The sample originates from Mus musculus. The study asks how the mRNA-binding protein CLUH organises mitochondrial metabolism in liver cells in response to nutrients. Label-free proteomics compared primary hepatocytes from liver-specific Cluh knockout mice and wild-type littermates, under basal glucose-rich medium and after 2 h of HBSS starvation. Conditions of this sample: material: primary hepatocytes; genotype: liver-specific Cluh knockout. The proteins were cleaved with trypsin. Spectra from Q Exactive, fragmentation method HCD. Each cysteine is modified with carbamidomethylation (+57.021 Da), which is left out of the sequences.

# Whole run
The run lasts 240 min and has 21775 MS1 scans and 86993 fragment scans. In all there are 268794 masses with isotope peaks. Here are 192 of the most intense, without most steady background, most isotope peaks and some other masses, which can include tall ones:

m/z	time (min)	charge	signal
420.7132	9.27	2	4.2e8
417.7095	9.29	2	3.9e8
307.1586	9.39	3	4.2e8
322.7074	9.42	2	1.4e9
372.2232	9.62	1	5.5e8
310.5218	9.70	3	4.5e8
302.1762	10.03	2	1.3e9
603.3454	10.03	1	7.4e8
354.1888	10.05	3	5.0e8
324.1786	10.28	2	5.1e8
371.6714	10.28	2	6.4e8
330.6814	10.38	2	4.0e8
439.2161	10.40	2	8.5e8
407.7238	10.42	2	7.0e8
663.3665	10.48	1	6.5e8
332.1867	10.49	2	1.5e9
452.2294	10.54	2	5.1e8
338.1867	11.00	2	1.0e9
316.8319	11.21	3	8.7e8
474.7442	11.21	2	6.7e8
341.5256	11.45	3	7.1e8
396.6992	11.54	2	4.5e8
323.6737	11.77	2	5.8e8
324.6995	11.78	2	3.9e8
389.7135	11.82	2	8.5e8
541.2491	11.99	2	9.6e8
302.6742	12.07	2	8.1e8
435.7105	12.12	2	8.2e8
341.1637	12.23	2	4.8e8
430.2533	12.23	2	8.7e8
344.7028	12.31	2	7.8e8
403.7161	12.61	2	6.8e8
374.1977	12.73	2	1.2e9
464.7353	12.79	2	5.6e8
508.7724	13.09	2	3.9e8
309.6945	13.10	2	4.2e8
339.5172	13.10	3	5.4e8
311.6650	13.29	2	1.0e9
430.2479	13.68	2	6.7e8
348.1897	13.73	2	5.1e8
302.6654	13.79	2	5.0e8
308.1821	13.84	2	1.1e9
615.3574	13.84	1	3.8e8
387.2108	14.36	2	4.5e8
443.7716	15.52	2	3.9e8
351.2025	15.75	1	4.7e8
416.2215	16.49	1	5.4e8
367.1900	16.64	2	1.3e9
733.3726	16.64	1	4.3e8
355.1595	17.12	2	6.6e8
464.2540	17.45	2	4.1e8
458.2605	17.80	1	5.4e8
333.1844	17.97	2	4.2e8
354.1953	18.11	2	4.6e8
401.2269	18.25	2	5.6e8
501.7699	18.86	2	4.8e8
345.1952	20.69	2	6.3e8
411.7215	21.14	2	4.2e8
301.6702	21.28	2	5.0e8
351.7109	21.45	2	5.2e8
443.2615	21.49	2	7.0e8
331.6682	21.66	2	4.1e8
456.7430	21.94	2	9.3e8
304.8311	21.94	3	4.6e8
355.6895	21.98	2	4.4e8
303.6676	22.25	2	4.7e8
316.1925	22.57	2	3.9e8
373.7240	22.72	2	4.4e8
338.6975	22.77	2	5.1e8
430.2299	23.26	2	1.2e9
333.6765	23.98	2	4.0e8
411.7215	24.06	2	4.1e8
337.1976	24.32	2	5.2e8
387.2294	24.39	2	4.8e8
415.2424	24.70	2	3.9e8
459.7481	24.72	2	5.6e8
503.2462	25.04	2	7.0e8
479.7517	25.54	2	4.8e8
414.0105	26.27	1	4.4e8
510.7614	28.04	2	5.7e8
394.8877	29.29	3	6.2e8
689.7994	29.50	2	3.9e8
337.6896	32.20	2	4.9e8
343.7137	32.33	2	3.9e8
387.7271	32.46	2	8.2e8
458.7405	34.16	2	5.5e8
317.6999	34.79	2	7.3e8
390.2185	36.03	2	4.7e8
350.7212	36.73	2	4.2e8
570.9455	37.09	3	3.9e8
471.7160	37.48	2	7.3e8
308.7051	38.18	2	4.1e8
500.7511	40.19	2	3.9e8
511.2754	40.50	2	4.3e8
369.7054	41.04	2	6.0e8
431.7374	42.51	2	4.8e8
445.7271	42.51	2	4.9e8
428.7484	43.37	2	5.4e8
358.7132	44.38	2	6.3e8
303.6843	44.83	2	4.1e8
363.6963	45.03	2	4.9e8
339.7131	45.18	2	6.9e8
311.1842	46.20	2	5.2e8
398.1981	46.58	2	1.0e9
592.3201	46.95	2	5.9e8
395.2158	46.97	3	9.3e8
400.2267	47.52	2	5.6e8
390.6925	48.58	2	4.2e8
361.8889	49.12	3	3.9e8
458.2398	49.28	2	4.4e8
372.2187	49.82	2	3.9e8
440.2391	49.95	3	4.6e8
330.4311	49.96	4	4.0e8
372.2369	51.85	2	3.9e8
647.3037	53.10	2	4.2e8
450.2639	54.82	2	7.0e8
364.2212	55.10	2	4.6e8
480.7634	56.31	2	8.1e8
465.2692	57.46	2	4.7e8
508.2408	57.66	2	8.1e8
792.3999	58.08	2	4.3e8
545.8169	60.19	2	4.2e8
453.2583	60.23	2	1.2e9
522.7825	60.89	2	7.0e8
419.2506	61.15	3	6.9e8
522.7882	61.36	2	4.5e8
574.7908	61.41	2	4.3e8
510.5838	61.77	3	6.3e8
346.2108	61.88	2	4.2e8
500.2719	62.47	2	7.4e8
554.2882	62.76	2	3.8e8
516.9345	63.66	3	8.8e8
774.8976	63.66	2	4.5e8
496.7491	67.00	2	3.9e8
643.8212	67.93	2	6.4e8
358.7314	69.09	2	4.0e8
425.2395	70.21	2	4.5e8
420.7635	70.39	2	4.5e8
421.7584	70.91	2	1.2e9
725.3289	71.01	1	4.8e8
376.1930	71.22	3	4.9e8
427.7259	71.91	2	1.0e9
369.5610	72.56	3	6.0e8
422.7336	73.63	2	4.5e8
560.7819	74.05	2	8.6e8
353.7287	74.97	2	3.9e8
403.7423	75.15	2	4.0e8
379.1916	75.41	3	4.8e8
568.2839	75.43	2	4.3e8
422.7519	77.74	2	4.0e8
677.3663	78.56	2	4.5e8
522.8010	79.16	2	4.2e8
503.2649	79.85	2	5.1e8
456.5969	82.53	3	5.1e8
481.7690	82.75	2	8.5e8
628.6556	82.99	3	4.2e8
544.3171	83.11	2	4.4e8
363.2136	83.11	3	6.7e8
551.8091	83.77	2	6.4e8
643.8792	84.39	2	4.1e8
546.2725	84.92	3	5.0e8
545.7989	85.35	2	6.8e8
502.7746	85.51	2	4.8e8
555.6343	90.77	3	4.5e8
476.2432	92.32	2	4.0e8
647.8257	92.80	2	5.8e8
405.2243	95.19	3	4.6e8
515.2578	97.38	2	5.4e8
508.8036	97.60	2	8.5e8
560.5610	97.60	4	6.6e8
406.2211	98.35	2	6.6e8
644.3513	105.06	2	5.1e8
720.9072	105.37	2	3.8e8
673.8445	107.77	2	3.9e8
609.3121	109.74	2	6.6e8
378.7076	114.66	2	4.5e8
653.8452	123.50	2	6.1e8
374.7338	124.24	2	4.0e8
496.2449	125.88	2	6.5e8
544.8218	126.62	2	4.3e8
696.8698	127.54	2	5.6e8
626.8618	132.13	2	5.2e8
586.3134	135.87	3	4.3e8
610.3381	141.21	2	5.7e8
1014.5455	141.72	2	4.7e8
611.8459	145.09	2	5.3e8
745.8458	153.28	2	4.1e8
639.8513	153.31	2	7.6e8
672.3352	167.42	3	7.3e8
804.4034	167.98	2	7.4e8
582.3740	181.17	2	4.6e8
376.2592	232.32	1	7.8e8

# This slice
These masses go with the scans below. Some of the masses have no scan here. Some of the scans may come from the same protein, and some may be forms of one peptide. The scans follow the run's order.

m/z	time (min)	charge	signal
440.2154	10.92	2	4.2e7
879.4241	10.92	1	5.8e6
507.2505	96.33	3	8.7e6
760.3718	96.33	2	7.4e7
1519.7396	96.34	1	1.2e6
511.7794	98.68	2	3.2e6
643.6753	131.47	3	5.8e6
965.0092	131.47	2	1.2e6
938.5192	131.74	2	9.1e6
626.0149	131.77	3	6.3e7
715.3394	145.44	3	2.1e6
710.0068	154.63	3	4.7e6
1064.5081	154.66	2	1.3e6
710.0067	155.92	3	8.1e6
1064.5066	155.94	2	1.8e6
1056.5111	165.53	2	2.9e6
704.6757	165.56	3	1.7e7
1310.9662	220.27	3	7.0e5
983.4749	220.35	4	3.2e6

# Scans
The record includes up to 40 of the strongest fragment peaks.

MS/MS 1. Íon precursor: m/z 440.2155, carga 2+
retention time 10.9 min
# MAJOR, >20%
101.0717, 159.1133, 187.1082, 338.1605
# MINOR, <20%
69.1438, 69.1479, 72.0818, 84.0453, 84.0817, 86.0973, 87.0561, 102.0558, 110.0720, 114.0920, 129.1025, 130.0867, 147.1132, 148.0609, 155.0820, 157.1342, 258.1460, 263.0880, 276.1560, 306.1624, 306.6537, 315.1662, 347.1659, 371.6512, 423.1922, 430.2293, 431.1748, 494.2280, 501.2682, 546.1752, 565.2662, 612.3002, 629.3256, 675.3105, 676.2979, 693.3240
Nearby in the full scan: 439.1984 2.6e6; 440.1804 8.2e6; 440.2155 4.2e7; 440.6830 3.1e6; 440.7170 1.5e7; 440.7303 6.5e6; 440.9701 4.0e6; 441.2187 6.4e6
Proposed sequence: SVQAAM(+15.99)EK - very high, 99%
Protein: Delta(3,5)-Delta(2,4)-dienoyl-CoA isomerase, mitochondrial (Ech1, O35459)
Labelled peaks: 72.0818: imm(V), 84.0453: imm(E-H2O), 84.0817: imm(K-NH3), 101.0717: imm(Q), 102.0558: imm(E), 129.1025: y1-H2O+, 130.0867: y1-NH3+, 147.1132: y1+, 159.1133: a2+, 187.1082: b2+, 258.1460: y2-H2O+, 276.1560: y2+, 315.1662: b3+, 338.1605: y6-H2O++, 347.1659: y6++, 423.1922: y3+, 430.2293: y4-CH4SO+, 494.2280: y4+, 501.2682: y5-CH4SO+, 565.2662: y5+, 629.3256: y6-CH4SO+, 675.3105: y6-H2O+, 676.2979: y6-NH3+, 693.3240: y6+

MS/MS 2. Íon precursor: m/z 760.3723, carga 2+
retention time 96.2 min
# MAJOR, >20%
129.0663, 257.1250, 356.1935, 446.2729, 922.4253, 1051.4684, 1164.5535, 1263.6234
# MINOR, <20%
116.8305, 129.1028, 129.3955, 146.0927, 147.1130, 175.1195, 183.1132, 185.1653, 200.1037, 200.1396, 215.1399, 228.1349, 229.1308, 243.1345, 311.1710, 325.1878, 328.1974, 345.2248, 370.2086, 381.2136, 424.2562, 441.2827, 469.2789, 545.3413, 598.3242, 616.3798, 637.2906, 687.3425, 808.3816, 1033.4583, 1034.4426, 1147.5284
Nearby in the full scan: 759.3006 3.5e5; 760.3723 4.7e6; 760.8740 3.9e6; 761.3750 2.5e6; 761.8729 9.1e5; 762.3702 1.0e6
Proposed sequence: QGAEAESTGGSSLGLR - high, 90%
Protein: Tyrosine-protein phosphatase non-receptor type 22 (Ptpn22, P29352)
Labelled peaks: 175.1195: y1+, 229.1308: a3+, 257.1250: b3+, 328.1974: y3-NH3+, 345.2248: y3+, 441.2827: y4-NH3+, 545.3413: y5+, 687.3425: y15-H2O++, 1263.6234: y13+

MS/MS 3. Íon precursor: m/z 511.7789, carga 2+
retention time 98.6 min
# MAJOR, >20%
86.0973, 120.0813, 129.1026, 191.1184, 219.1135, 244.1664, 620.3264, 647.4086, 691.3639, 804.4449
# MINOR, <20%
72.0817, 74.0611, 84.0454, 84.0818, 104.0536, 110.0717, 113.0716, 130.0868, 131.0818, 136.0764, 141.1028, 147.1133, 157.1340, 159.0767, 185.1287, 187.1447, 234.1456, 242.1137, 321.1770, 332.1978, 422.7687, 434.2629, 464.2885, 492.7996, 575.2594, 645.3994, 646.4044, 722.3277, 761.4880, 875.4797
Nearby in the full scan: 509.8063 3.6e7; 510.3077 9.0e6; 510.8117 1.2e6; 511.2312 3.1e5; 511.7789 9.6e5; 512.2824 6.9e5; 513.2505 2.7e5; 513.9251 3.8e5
Proposed sequence: FALAADISSK - very high, 99%
Protein: Delta(3,5)-Delta(2,4)-dienoyl-CoA isomerase, mitochondrial (Ech1, O35459)
Labelled peaks: 84.0818: imm(K-NH3), 86.0973: imm(L/I), 120.0813: imm(F), 129.1026: y1-H2O+, 130.0868: y1-NH3+, 147.1133: y1+, 157.1340: internal AL-CO, 185.1287: internal AL, 191.1184: a2+, 219.1135: b2+, 234.1456: y2+, 321.1770: y3+, 332.1978: b3+, 434.2629: y4+, 620.3264: y6+, 691.3639: y7+, 804.4449: y8+, 875.4797: y9+

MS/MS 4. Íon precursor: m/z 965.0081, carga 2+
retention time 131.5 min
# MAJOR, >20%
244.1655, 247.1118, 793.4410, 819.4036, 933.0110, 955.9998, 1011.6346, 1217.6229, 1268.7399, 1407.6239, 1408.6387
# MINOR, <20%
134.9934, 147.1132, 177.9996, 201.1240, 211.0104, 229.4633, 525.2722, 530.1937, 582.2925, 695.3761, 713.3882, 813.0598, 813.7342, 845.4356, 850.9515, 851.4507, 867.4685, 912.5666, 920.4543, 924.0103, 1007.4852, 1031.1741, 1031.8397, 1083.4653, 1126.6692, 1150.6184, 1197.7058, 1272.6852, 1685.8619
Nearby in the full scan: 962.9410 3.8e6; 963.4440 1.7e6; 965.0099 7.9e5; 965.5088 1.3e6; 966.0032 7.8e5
Proposed sequence: EVDM(+15.99)GLAADVGTLQRLPK - very high, 99%
Protein: Delta(3,5)-Delta(2,4)-dienoyl-CoA isomerase, mitochondrial (Ech1, O35459)
Labelled peaks: 147.1132: y1+, 201.1240: a2+, 244.1655: y2+, 530.1937: b5-H2O+, 793.4410: y15++, 850.9515: y16++, 912.5666: y8+, 933.0110: precursor-CH4SO++, 955.9998: precursor-H2O++, 1011.6346: y9+, 1126.6692: y10+, 1197.7058: y11+, 1268.7399: y12+, 1685.8619: b16+

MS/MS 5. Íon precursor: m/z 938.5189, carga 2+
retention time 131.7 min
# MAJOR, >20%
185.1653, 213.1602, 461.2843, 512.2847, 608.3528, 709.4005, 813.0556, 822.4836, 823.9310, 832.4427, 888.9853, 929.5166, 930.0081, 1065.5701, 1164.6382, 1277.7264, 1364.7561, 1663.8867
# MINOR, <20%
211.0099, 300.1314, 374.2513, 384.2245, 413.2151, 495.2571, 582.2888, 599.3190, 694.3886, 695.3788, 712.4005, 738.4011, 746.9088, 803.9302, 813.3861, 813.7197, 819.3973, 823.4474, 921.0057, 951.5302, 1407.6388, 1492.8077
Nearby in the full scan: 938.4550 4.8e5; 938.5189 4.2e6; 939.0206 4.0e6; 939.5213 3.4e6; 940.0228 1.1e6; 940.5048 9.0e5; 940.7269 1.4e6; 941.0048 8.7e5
Proposed sequence: VIGNQSLVNELTFSARK - very high, 99%
Protein: Delta(3,5)-Delta(2,4)-dienoyl-CoA isomerase, mitochondrial (Ech1, O35459)
Labelled peaks: 185.1653: a2+, 213.1602: b2+, 300.1314: internal GNQ, 374.2513: y3+, 384.2245: b4+, 413.2151: internal IGNQ, 461.2843: y4+, 495.2571: b5-NH3+, 512.2847: b5+, 582.2888: b6-NH3+, 599.3190: b6+, 608.3528: y5+, 694.3886: b7-H2O+, 695.3788: b7-NH3+, 709.4005: y6+, 712.4005: b7+, 738.4011: y13-NH3++, 746.9088: y13++, 803.9302: y14++, 822.4836: y7+, 823.9310: y15-NH3++, 832.4427: y15++, 888.9853: y16++, 929.5166: precursor-H2O++, 930.0081: precursor-NH3++, 951.5302: y8+, 1065.5701: y9+, 1164.6382: y10+, 1277.7264: y11+, 1364.7561: y12+, 1492.8077: y13+, 1663.8867: y15+

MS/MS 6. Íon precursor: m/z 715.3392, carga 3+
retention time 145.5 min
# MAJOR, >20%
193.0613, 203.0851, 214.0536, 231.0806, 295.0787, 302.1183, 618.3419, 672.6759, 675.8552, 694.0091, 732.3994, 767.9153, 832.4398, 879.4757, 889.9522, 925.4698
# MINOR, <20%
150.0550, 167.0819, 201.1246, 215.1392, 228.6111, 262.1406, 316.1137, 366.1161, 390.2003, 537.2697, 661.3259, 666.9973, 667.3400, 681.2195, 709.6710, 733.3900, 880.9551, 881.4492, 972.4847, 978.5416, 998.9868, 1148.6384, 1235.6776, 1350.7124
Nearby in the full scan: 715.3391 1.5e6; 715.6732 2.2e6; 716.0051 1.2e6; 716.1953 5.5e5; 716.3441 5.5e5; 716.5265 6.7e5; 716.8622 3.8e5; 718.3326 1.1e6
Proposed sequence: M(+15.99)M(+15.99)ADEALDSGLVSRVFQDK - very high, 99%
Protein: Delta(3,5)-Delta(2,4)-dienoyl-CoA isomerase, mitochondrial (Ech1, O35459)
Labelled peaks: 231.0806: b2-CH4SO+, 262.1406: y2+, 295.0787: b2+, 302.1183: b3-CH4SO+, 316.1137: internal ADE, 366.1161: b3+, 390.2003: y3+, 537.2697: y4+, 618.3419: y11++, 667.3400: y12-NH3++, 675.8552: y12++, 681.2195: b6+, 694.0091: precursor-CH4SO+++, 709.6710: precursor-NH3+++, 732.3994: y13++, 767.9153: y14++, 832.4398: y15++, 879.4757: y7+, 880.9551: y16-H2O++, 881.4492: y16-NH3++, 889.9522: y16++, 925.4698: y17++, 978.5416: y8+, 998.9868: y18++, 1148.6384: y10+, 1235.6776: y11+, 1350.7124: y12+

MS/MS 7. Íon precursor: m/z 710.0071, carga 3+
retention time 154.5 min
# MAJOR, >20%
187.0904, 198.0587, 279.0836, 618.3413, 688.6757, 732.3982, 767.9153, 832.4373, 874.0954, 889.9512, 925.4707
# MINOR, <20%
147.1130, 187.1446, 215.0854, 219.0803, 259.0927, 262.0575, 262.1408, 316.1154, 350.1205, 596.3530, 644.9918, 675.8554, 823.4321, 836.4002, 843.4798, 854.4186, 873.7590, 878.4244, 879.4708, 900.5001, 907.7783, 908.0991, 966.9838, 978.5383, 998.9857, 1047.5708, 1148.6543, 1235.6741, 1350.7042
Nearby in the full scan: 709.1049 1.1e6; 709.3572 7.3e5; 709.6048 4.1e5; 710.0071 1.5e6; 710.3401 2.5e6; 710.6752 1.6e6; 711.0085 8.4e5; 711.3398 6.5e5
Compared with scan 6, this peptide measures about 16.00 Da lighter. The peaks in common include scan 6's y12+, y12++, y13++, y14++, y15++, y16++, y17++ and y18++. Shifted by that mass: scan 6's b2+ to 279.0836, b3+ to 350.1205.
Proposed sequence: MM(+15.99)ADEALDSGLVSRVFQDK - high, 95%
Protein: Delta(3,5)-Delta(2,4)-dienoyl-CoA isomerase, mitochondrial (Ech1, O35459)
Labelled peaks: 147.1130: y1+, 187.0904: y3-NH3++, 215.0854: b2-CH4SO+, 219.0803: internal M(+15.99)A, 262.1408: y2+, 279.0836: b2+, 316.1154: internal ADE, 350.1205: b3+, 618.3413: y11++, 675.8554: y12++, 688.6757: precursor-CH4SO+++, 732.3982: y13++, 767.9153: y14++, 823.4321: y15-H2O++, 832.4373: y15++, 879.4708: y7+, 889.9512: y16++, 925.4707: y17++, 966.9838: y18-CH4SO++, 978.5383: y8+, 998.9857: y18++, 1148.6543: y10+, 1235.6741: y11+, 1350.7042: y12+

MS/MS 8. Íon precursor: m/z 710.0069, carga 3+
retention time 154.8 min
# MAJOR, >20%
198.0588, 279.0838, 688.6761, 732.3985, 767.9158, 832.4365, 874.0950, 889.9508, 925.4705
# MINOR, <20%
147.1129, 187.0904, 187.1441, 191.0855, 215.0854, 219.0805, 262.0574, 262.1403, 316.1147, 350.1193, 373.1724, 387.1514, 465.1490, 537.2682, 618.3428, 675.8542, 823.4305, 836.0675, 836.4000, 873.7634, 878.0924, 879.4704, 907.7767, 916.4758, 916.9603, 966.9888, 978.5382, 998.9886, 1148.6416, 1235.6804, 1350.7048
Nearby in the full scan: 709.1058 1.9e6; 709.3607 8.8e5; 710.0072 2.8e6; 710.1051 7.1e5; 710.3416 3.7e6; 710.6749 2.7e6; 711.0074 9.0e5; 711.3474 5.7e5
Same precursor as scan 7 and at about the same time. The peaks in common include scan 7's y12+, y12++, y13++, y14++, y15++, y16++, y17++ and y18++.
Proposed sequence: MM(+15.99)ADEALDSGLVSRVFQDK - high, 95%
Protein: Delta(3,5)-Delta(2,4)-dienoyl-CoA isomerase, mitochondrial (Ech1, O35459)
Labelled peaks: 147.1129: y1+, 187.0904: y3-NH3++, 191.0855: internal M(+15.99)A-CO, 215.0854: b2-CH4SO+, 219.0805: internal M(+15.99)A, 262.1403: y2+, 279.0838: b2+, 316.1147: internal ADE, 350.1193: b3+, 373.1724: y3-NH3+, 387.1514: internal ADEA, 465.1490: b4+, 537.2682: y4+, 618.3428: y11++, 675.8542: y12++, 688.6761: precursor-CH4SO+++, 732.3985: y13++, 767.9158: y14++, 823.4305: y15-H2O++, 832.4365: y15++, 879.4704: y7+, 889.9508: y16++, 916.9603: y17-NH3++, 925.4705: y17++, 966.9888: y18-CH4SO++, 978.5382: y8+, 998.9886: y18++, 1148.6416: y10+, 1235.6804: y11+, 1350.7048: y12+

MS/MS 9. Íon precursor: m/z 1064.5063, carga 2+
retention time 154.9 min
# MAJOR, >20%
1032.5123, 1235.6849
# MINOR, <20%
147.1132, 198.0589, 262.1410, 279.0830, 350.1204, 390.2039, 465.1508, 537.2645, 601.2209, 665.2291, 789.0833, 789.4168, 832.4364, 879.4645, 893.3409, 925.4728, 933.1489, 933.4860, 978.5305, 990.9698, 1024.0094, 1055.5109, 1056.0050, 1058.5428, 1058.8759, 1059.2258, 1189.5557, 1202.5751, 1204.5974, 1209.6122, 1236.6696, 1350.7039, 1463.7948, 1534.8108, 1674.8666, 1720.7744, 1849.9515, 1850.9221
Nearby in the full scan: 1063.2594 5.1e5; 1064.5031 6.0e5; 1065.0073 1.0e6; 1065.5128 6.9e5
The same neutral mass as scan 8, in a different charge state and at about the same time. Shared peaks include scan 8's y2+, y4+, y7+, y8+, y11+, y12+, y15++ and y17++.
Proposed sequence: MM(+15.99)ADEALDSGLVSRVFQDK - low, 55% or M(+15.99)MADEALDSGLVSRVFQDK - low, 45%
Protein: Delta(3,5)-Delta(2,4)-dienoyl-CoA isomerase, mitochondrial (Ech1, O35459)
Labelled peaks (best match): 147.1132: y1+, 262.1410: y2+, 279.0830: b2+, 350.1204: b3+, 390.2039: y3+, 465.1508: b4+, 537.2645: y4+, 665.2291: b6+, 832.4364: y15++, 879.4645: y7+, 893.3409: b8+, 925.4728: y17++, 978.5305: y8+, 1032.5123: precursor-CH4SO++, 1055.5109: precursor-H2O++, 1056.0050: precursor-NH3++, 1235.6849: y11+, 1350.7039: y12+, 1463.7948: y13+, 1534.8108: y14+, 1720.7744: b16-H2O+, 1849.9515: y17+

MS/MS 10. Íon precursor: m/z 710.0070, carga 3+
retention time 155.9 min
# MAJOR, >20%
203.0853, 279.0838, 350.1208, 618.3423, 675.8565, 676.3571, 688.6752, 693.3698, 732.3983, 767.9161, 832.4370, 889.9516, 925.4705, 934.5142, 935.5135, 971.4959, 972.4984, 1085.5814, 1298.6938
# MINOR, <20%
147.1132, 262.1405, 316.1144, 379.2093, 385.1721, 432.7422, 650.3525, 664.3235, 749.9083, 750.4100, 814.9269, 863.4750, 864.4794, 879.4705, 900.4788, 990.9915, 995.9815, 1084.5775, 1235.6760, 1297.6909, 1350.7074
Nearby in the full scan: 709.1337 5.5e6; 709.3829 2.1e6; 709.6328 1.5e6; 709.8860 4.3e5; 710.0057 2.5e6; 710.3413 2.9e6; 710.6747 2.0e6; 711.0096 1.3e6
Same precursor as scan 8. A modification may sit on another residue here, which would move the fragments between the two sites. Recurring here: scan 8's y11++, y12+, y12++, y13++, y14++, y15++, y16++ and y17++.
Proposed sequence: M(+15.99)MADEALDSGLVSRVFQDK - moderate, 80% or MM(+15.99)ADEALDSGLVSRVFQDK - very low, 20%
Protein: Delta(3,5)-Delta(2,4)-dienoyl-CoA isomerase, mitochondrial (Ech1, O35459)
Labelled peaks (best match): 147.1132: y1+, 203.0853: internal MA, 262.1405: y2+, 279.0838: b2+, 316.1144: internal ADE, 350.1208: b3+, 618.3423: y11++, 675.8565: y12++, 676.3571: y12++ M+1, 688.6752: precursor-CH4SO+++, 732.3983: y13++, 767.9161: y14++, 832.4370: y15++, 879.4705: y7+, 889.9516: y16++, 925.4705: y17++, 990.9915: y18++, 1235.6760: y11+, 1350.7074: y12+
Looks chimeric with: HGLALSNLGAVSDVTVGGVIGSGTHNTGIK (4+, m/z 708.63): 379.2093: b4+, 693.3698: b7+, 863.4750: b9+, 934.5142: b10+, 971.4959: y10+, 1084.5775: y11+, 1297.6909: y14+

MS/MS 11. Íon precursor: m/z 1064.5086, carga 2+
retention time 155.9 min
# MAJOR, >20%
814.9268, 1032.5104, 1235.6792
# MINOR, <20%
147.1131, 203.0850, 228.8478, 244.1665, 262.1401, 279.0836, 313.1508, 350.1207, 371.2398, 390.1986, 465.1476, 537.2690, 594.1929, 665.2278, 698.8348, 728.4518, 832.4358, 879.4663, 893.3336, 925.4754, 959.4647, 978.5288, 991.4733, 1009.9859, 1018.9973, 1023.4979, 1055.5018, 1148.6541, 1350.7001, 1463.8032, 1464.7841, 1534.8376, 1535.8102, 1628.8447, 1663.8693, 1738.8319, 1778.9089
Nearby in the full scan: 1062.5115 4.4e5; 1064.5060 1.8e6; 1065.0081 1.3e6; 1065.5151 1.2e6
Same neutral mass as scan 7, in a different charge state. Shared peaks include that scan's y2+, y7+, y8+, y10+, y11+, y12+, y15++ and y17++.
Proposed sequence: MM(+15.99)ADEALDSGLVSRVFQDK - low, 50% or M(+15.99)MADEALDSGLVSRVFQDK - low, 45%
Protein: Delta(3,5)-Delta(2,4)-dienoyl-CoA isomerase, mitochondrial (Ech1, O35459)
Labelled peaks (best match): 147.1131: y1+, 262.1401: y2+, 279.0836: b2+, 350.1207: b3+, 390.1986: y3+, 465.1476: b4+, 537.2690: y4+, 594.1929: b5+, 665.2278: b6+, 832.4358: y15++, 879.4663: y7+, 893.3336: b8+, 925.4754: y17++, 978.5288: y8+, 1032.5104: precursor-CH4SO++, 1055.5018: precursor-H2O++, 1148.6541: y10+, 1235.6792: y11+, 1350.7001: y12+, 1463.8032: y13+, 1534.8376: y14+, 1663.8693: y15+, 1738.8319: b16+, 1778.9089: y16+

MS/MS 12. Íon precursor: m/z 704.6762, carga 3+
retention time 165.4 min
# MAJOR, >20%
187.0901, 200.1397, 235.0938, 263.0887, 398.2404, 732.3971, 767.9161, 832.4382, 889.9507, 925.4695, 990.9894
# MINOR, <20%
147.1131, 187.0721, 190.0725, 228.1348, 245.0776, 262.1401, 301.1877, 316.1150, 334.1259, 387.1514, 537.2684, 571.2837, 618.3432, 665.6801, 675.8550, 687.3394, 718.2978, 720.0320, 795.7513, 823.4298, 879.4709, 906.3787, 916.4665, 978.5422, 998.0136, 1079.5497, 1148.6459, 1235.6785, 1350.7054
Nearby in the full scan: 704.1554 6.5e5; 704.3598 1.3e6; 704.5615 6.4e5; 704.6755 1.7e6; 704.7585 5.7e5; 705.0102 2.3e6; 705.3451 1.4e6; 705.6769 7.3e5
Compared with scan 8, the neutral mass is about 15.99 Da lighter. The peaks in common include scan 8's y11++, y12+, y12++, y13++, y14++, y15++, y16++ and y17++. Moved by the same mass, divided by the ion's charge: scan 8's b2+ to 263.0887, b3+ to 334.1259, y18++ to 990.9894.
Proposed sequence: MMADEALDSGLVSRVFQDK - very high, 99%
Protein: Delta(3,5)-Delta(2,4)-dienoyl-CoA isomerase, mitochondrial (Ech1, O35459)
Labelled peaks: 147.1131: y1+, 187.0721: internal AD, 187.0901: y3-NH3++, 235.0938: a2+, 245.0776: b2-H2O+, 262.1401: y2+, 263.0887: b2+, 316.1150: b3-H2O+, 334.1259: b3+, 387.1514: internal ADEA, 537.2684: y4+, 618.3432: y11++, 675.8550: y12++, 732.3971: y13++, 767.9161: y14++, 823.4298: y15-H2O++, 832.4382: y15++, 879.4709: y7+, 889.9507: y16++, 916.4665: y17-H2O++, 925.4695: y17++, 978.5422: y8+, 990.9894: y18++, 1148.6459: y10+, 1235.6785: y11+, 1350.7054: y12+

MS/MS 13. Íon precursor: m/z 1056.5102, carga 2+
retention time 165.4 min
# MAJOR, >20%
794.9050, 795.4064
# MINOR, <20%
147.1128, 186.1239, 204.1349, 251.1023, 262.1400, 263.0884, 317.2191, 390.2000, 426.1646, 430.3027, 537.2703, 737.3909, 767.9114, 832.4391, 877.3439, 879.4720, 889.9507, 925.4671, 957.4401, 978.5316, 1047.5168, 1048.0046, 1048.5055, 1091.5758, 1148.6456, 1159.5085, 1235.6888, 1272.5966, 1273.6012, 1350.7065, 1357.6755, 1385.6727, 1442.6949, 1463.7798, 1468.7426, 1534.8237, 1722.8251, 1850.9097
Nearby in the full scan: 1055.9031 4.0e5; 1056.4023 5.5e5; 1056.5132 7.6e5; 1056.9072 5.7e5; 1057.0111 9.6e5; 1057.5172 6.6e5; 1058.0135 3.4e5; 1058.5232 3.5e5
The same neutral mass as scan 12, at another charge and at about the same time. The peaks in common include that scan's y8+, y10+, y11+, y12+, y14++, y15++, y16++ and y17++.
Proposed sequence: MMADEALDSGLVSRVFQDK - very high, 99%
Protein: Delta(3,5)-Delta(2,4)-dienoyl-CoA isomerase, mitochondrial (Ech1, O35459)
Labelled peaks: 147.1128: y1+, 262.1400: y2+, 263.0884: b2+, 390.2000: y3+, 537.2703: y4+, 767.9114: y14++, 832.4391: y15++, 877.3439: b8+, 879.4720: y7+, 889.9507: y16++, 925.4671: y17++, 978.5316: y8+, 1047.5168: precursor-H2O++, 1048.0046: precursor-NH3++, 1048.5055: precursor-NH3++ M+1, 1148.6456: y10+, 1235.6888: y11+, 1350.7065: y12+, 1463.7798: y13+, 1534.8237: y14+, 1722.8251: b16+

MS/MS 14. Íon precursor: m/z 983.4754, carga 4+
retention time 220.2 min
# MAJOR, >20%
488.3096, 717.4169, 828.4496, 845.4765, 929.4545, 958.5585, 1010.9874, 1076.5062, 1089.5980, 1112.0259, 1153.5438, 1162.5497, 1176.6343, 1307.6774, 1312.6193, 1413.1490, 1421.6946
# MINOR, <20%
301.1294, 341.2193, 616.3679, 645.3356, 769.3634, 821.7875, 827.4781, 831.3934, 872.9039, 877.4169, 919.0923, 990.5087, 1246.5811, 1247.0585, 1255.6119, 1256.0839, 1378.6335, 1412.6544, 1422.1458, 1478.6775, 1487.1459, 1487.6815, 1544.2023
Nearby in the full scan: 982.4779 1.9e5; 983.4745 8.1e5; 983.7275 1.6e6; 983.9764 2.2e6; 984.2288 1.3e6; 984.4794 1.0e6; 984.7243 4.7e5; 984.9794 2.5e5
Proposed sequence: INLIYSRDHSVDESLDYMATWNMSMLQTQDIIK - very high, 99%
Protein: Delta(3,5)-Delta(2,4)-dienoyl-CoA isomerase, mitochondrial (Ech1, O35459)
Labelled peaks: 301.1294: internal WN, 341.2193: b3+, 488.3096: y4+, 616.3679: y5+, 645.3356: y11-H2O++, 717.4169: y6+, 828.4496: y7-NH3+, 845.4765: y7+, 919.0923: b23+++, 929.4545: b16++, 958.5585: y8+, 1010.9874: b17++, 1076.5062: b18++, 1089.5980: y9+, 1112.0259: b19++, 1153.5438: b20-H2O++, 1162.5497: b20++, 1176.6343: y10+, 1246.5811: b21-H2O++, 1307.6774: y11+, 1312.6193: b22++, 1412.6544: b24-H2O++, 1413.1490: b24-H2O++ M+1, 1478.6775: y25++

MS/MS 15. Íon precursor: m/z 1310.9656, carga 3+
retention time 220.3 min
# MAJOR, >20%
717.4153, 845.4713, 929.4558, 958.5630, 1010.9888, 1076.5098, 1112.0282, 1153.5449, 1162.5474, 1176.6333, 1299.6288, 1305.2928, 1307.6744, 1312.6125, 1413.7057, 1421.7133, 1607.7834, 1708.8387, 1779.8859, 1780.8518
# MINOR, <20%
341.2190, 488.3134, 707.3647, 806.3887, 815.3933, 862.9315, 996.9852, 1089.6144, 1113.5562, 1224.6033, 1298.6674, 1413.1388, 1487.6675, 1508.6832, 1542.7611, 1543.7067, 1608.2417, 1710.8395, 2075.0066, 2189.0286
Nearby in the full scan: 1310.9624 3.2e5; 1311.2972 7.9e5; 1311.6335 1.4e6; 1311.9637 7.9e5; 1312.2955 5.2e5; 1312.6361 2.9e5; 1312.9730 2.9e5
The same neutral mass as scan 14, at another charge and at about the same time. The peaks in common include scan 14's b22++, y4+, y6+, y7+, y8+, y9+, y10+ and y11+.
Proposed sequence: INLIYSRDHSVDESLDYMATWNMSMLQTQDIIK - very high, 99%
Protein: Delta(3,5)-Delta(2,4)-dienoyl-CoA isomerase, mitochondrial (Ech1, O35459)
Labelled peaks: 341.2190: b3+, 488.3134: y4+, 707.3647: b12++, 717.4153: y6+, 806.3887: b14-H2O++, 815.3933: b14++, 845.4713: y7+, 862.9315: b15-H2O++, 929.4558: b16++, 958.5630: y8+, 1010.9888: b17++, 1076.5098: b18++, 1089.6144: y9+, 1112.0282: b19++, 1153.5449: b20-H2O++, 1162.5474: b20++, 1176.6333: y10+, 1298.6674: b11+, 1305.2928: precursor-NH3+++, 1307.6744: y11+, 1312.6125: b22++, 1413.1388: b24-NH3++, 1413.7057: b12+, 1421.7133: y12+, 1542.7611: b13+, 1543.7067: b26++, 1607.7834: y13+, 1708.8387: y14+, 1779.8859: y15+, 2189.0286: y18+

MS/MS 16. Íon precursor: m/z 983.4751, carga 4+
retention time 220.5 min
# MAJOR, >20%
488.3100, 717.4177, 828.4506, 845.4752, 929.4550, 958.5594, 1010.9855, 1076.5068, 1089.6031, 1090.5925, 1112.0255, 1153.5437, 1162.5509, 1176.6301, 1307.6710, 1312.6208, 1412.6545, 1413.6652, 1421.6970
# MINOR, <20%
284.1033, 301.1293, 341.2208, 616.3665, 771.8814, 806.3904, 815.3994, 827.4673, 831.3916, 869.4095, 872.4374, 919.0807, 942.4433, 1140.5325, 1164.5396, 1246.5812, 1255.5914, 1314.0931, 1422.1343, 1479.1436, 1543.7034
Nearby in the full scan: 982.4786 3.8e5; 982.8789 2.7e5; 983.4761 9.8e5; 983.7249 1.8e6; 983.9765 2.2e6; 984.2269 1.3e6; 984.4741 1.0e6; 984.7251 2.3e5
The same precursor as scan 14 and at about the same time. The peaks in common include that scan's y4+, y5+, y6+, y7+, y8+, y9+, y10+ and y11+.
Proposed sequence: INLIYSRDHSVDESLDYMATWNMSMLQTQDIIK - very high, 99%
Protein: Delta(3,5)-Delta(2,4)-dienoyl-CoA isomerase, mitochondrial (Ech1, O35459)
Labelled peaks: 301.1293: internal WN, 341.2208: b3+, 488.3100: y4+, 616.3665: y5+, 717.4177: y6+, 771.8814: b13++, 806.3904: b14-H2O++, 815.3994: b14++, 827.4673: y7-H2O+, 828.4506: y7-NH3+, 845.4752: y7+, 919.0807: b23+++, 929.4550: b16++, 958.5594: y8+, 1010.9855: b17++, 1076.5068: b18++, 1089.6031: y9+, 1112.0255: b19++, 1153.5437: b20-H2O++, 1162.5509: b20++, 1176.6301: y10+, 1246.5812: b21-H2O++, 1255.5914: b21++, 1307.6710: y11+, 1312.6208: b22++, 1412.6545: b24-H2O++, 1543.7034: b26++

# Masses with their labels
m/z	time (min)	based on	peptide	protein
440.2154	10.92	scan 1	SVQAAM(+15.99)EK	Ech1
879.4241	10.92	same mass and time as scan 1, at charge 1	SVQAAM(+15.99)EK	Ech1
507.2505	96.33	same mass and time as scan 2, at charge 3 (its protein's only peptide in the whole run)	QGAEAESTGGSSLGLR	Ptpn22 (rests on one peptide)
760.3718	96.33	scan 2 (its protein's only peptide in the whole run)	QGAEAESTGGSSLGLR	Ptpn22 (rests on one peptide)
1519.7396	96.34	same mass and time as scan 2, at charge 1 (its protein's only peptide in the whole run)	QGAEAESTGGSSLGLR	Ptpn22 (rests on one peptide)
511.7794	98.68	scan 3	FALAADISSK	Ech1
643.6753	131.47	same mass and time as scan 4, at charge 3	EVDM(+15.99)GLAADVGTLQRLPK	Ech1
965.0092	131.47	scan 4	EVDM(+15.99)GLAADVGTLQRLPK	Ech1
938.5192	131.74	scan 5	VIGNQSLVNELTFSARK	Ech1
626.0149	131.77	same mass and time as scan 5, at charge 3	VIGNQSLVNELTFSARK	Ech1
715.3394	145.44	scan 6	M(+15.99)M(+15.99)ADEALDSGLVSRVFQDK	Ech1
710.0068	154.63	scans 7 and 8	MM(+15.99)ADEALDSGLVSRVFQDK	Ech1
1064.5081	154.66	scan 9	MM(+15.99)ADEALDSGLVSRVFQDK (site uncertain)	Ech1
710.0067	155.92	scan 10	M(+15.99)MADEALDSGLVSRVFQDK (site uncertain)	Ech1
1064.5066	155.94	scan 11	MM(+15.99)ADEALDSGLVSRVFQDK (site uncertain)	Ech1
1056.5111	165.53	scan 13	MMADEALDSGLVSRVFQDK	Ech1
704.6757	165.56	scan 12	MMADEALDSGLVSRVFQDK	Ech1
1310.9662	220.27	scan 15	INLIYSRDHSVDESLDYMATWNMSMLQTQDIIK	Ech1
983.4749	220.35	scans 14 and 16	INLIYSRDHSVDESLDYMATWNMSMLQTQDIIK	Ech1

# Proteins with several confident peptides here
- Scans 1, 3, 4, 5, 6, 7, 8, 9, 10, 11, 12, 13, 14, 15 and 16: 6 peptides of Delta(3,5)-Delta(2,4)-dienoyl-CoA isomerase, mitochondrial (Ech1, O35459). These scans cover residues 196-249, 257-266 and 276-316 of its 327 residues.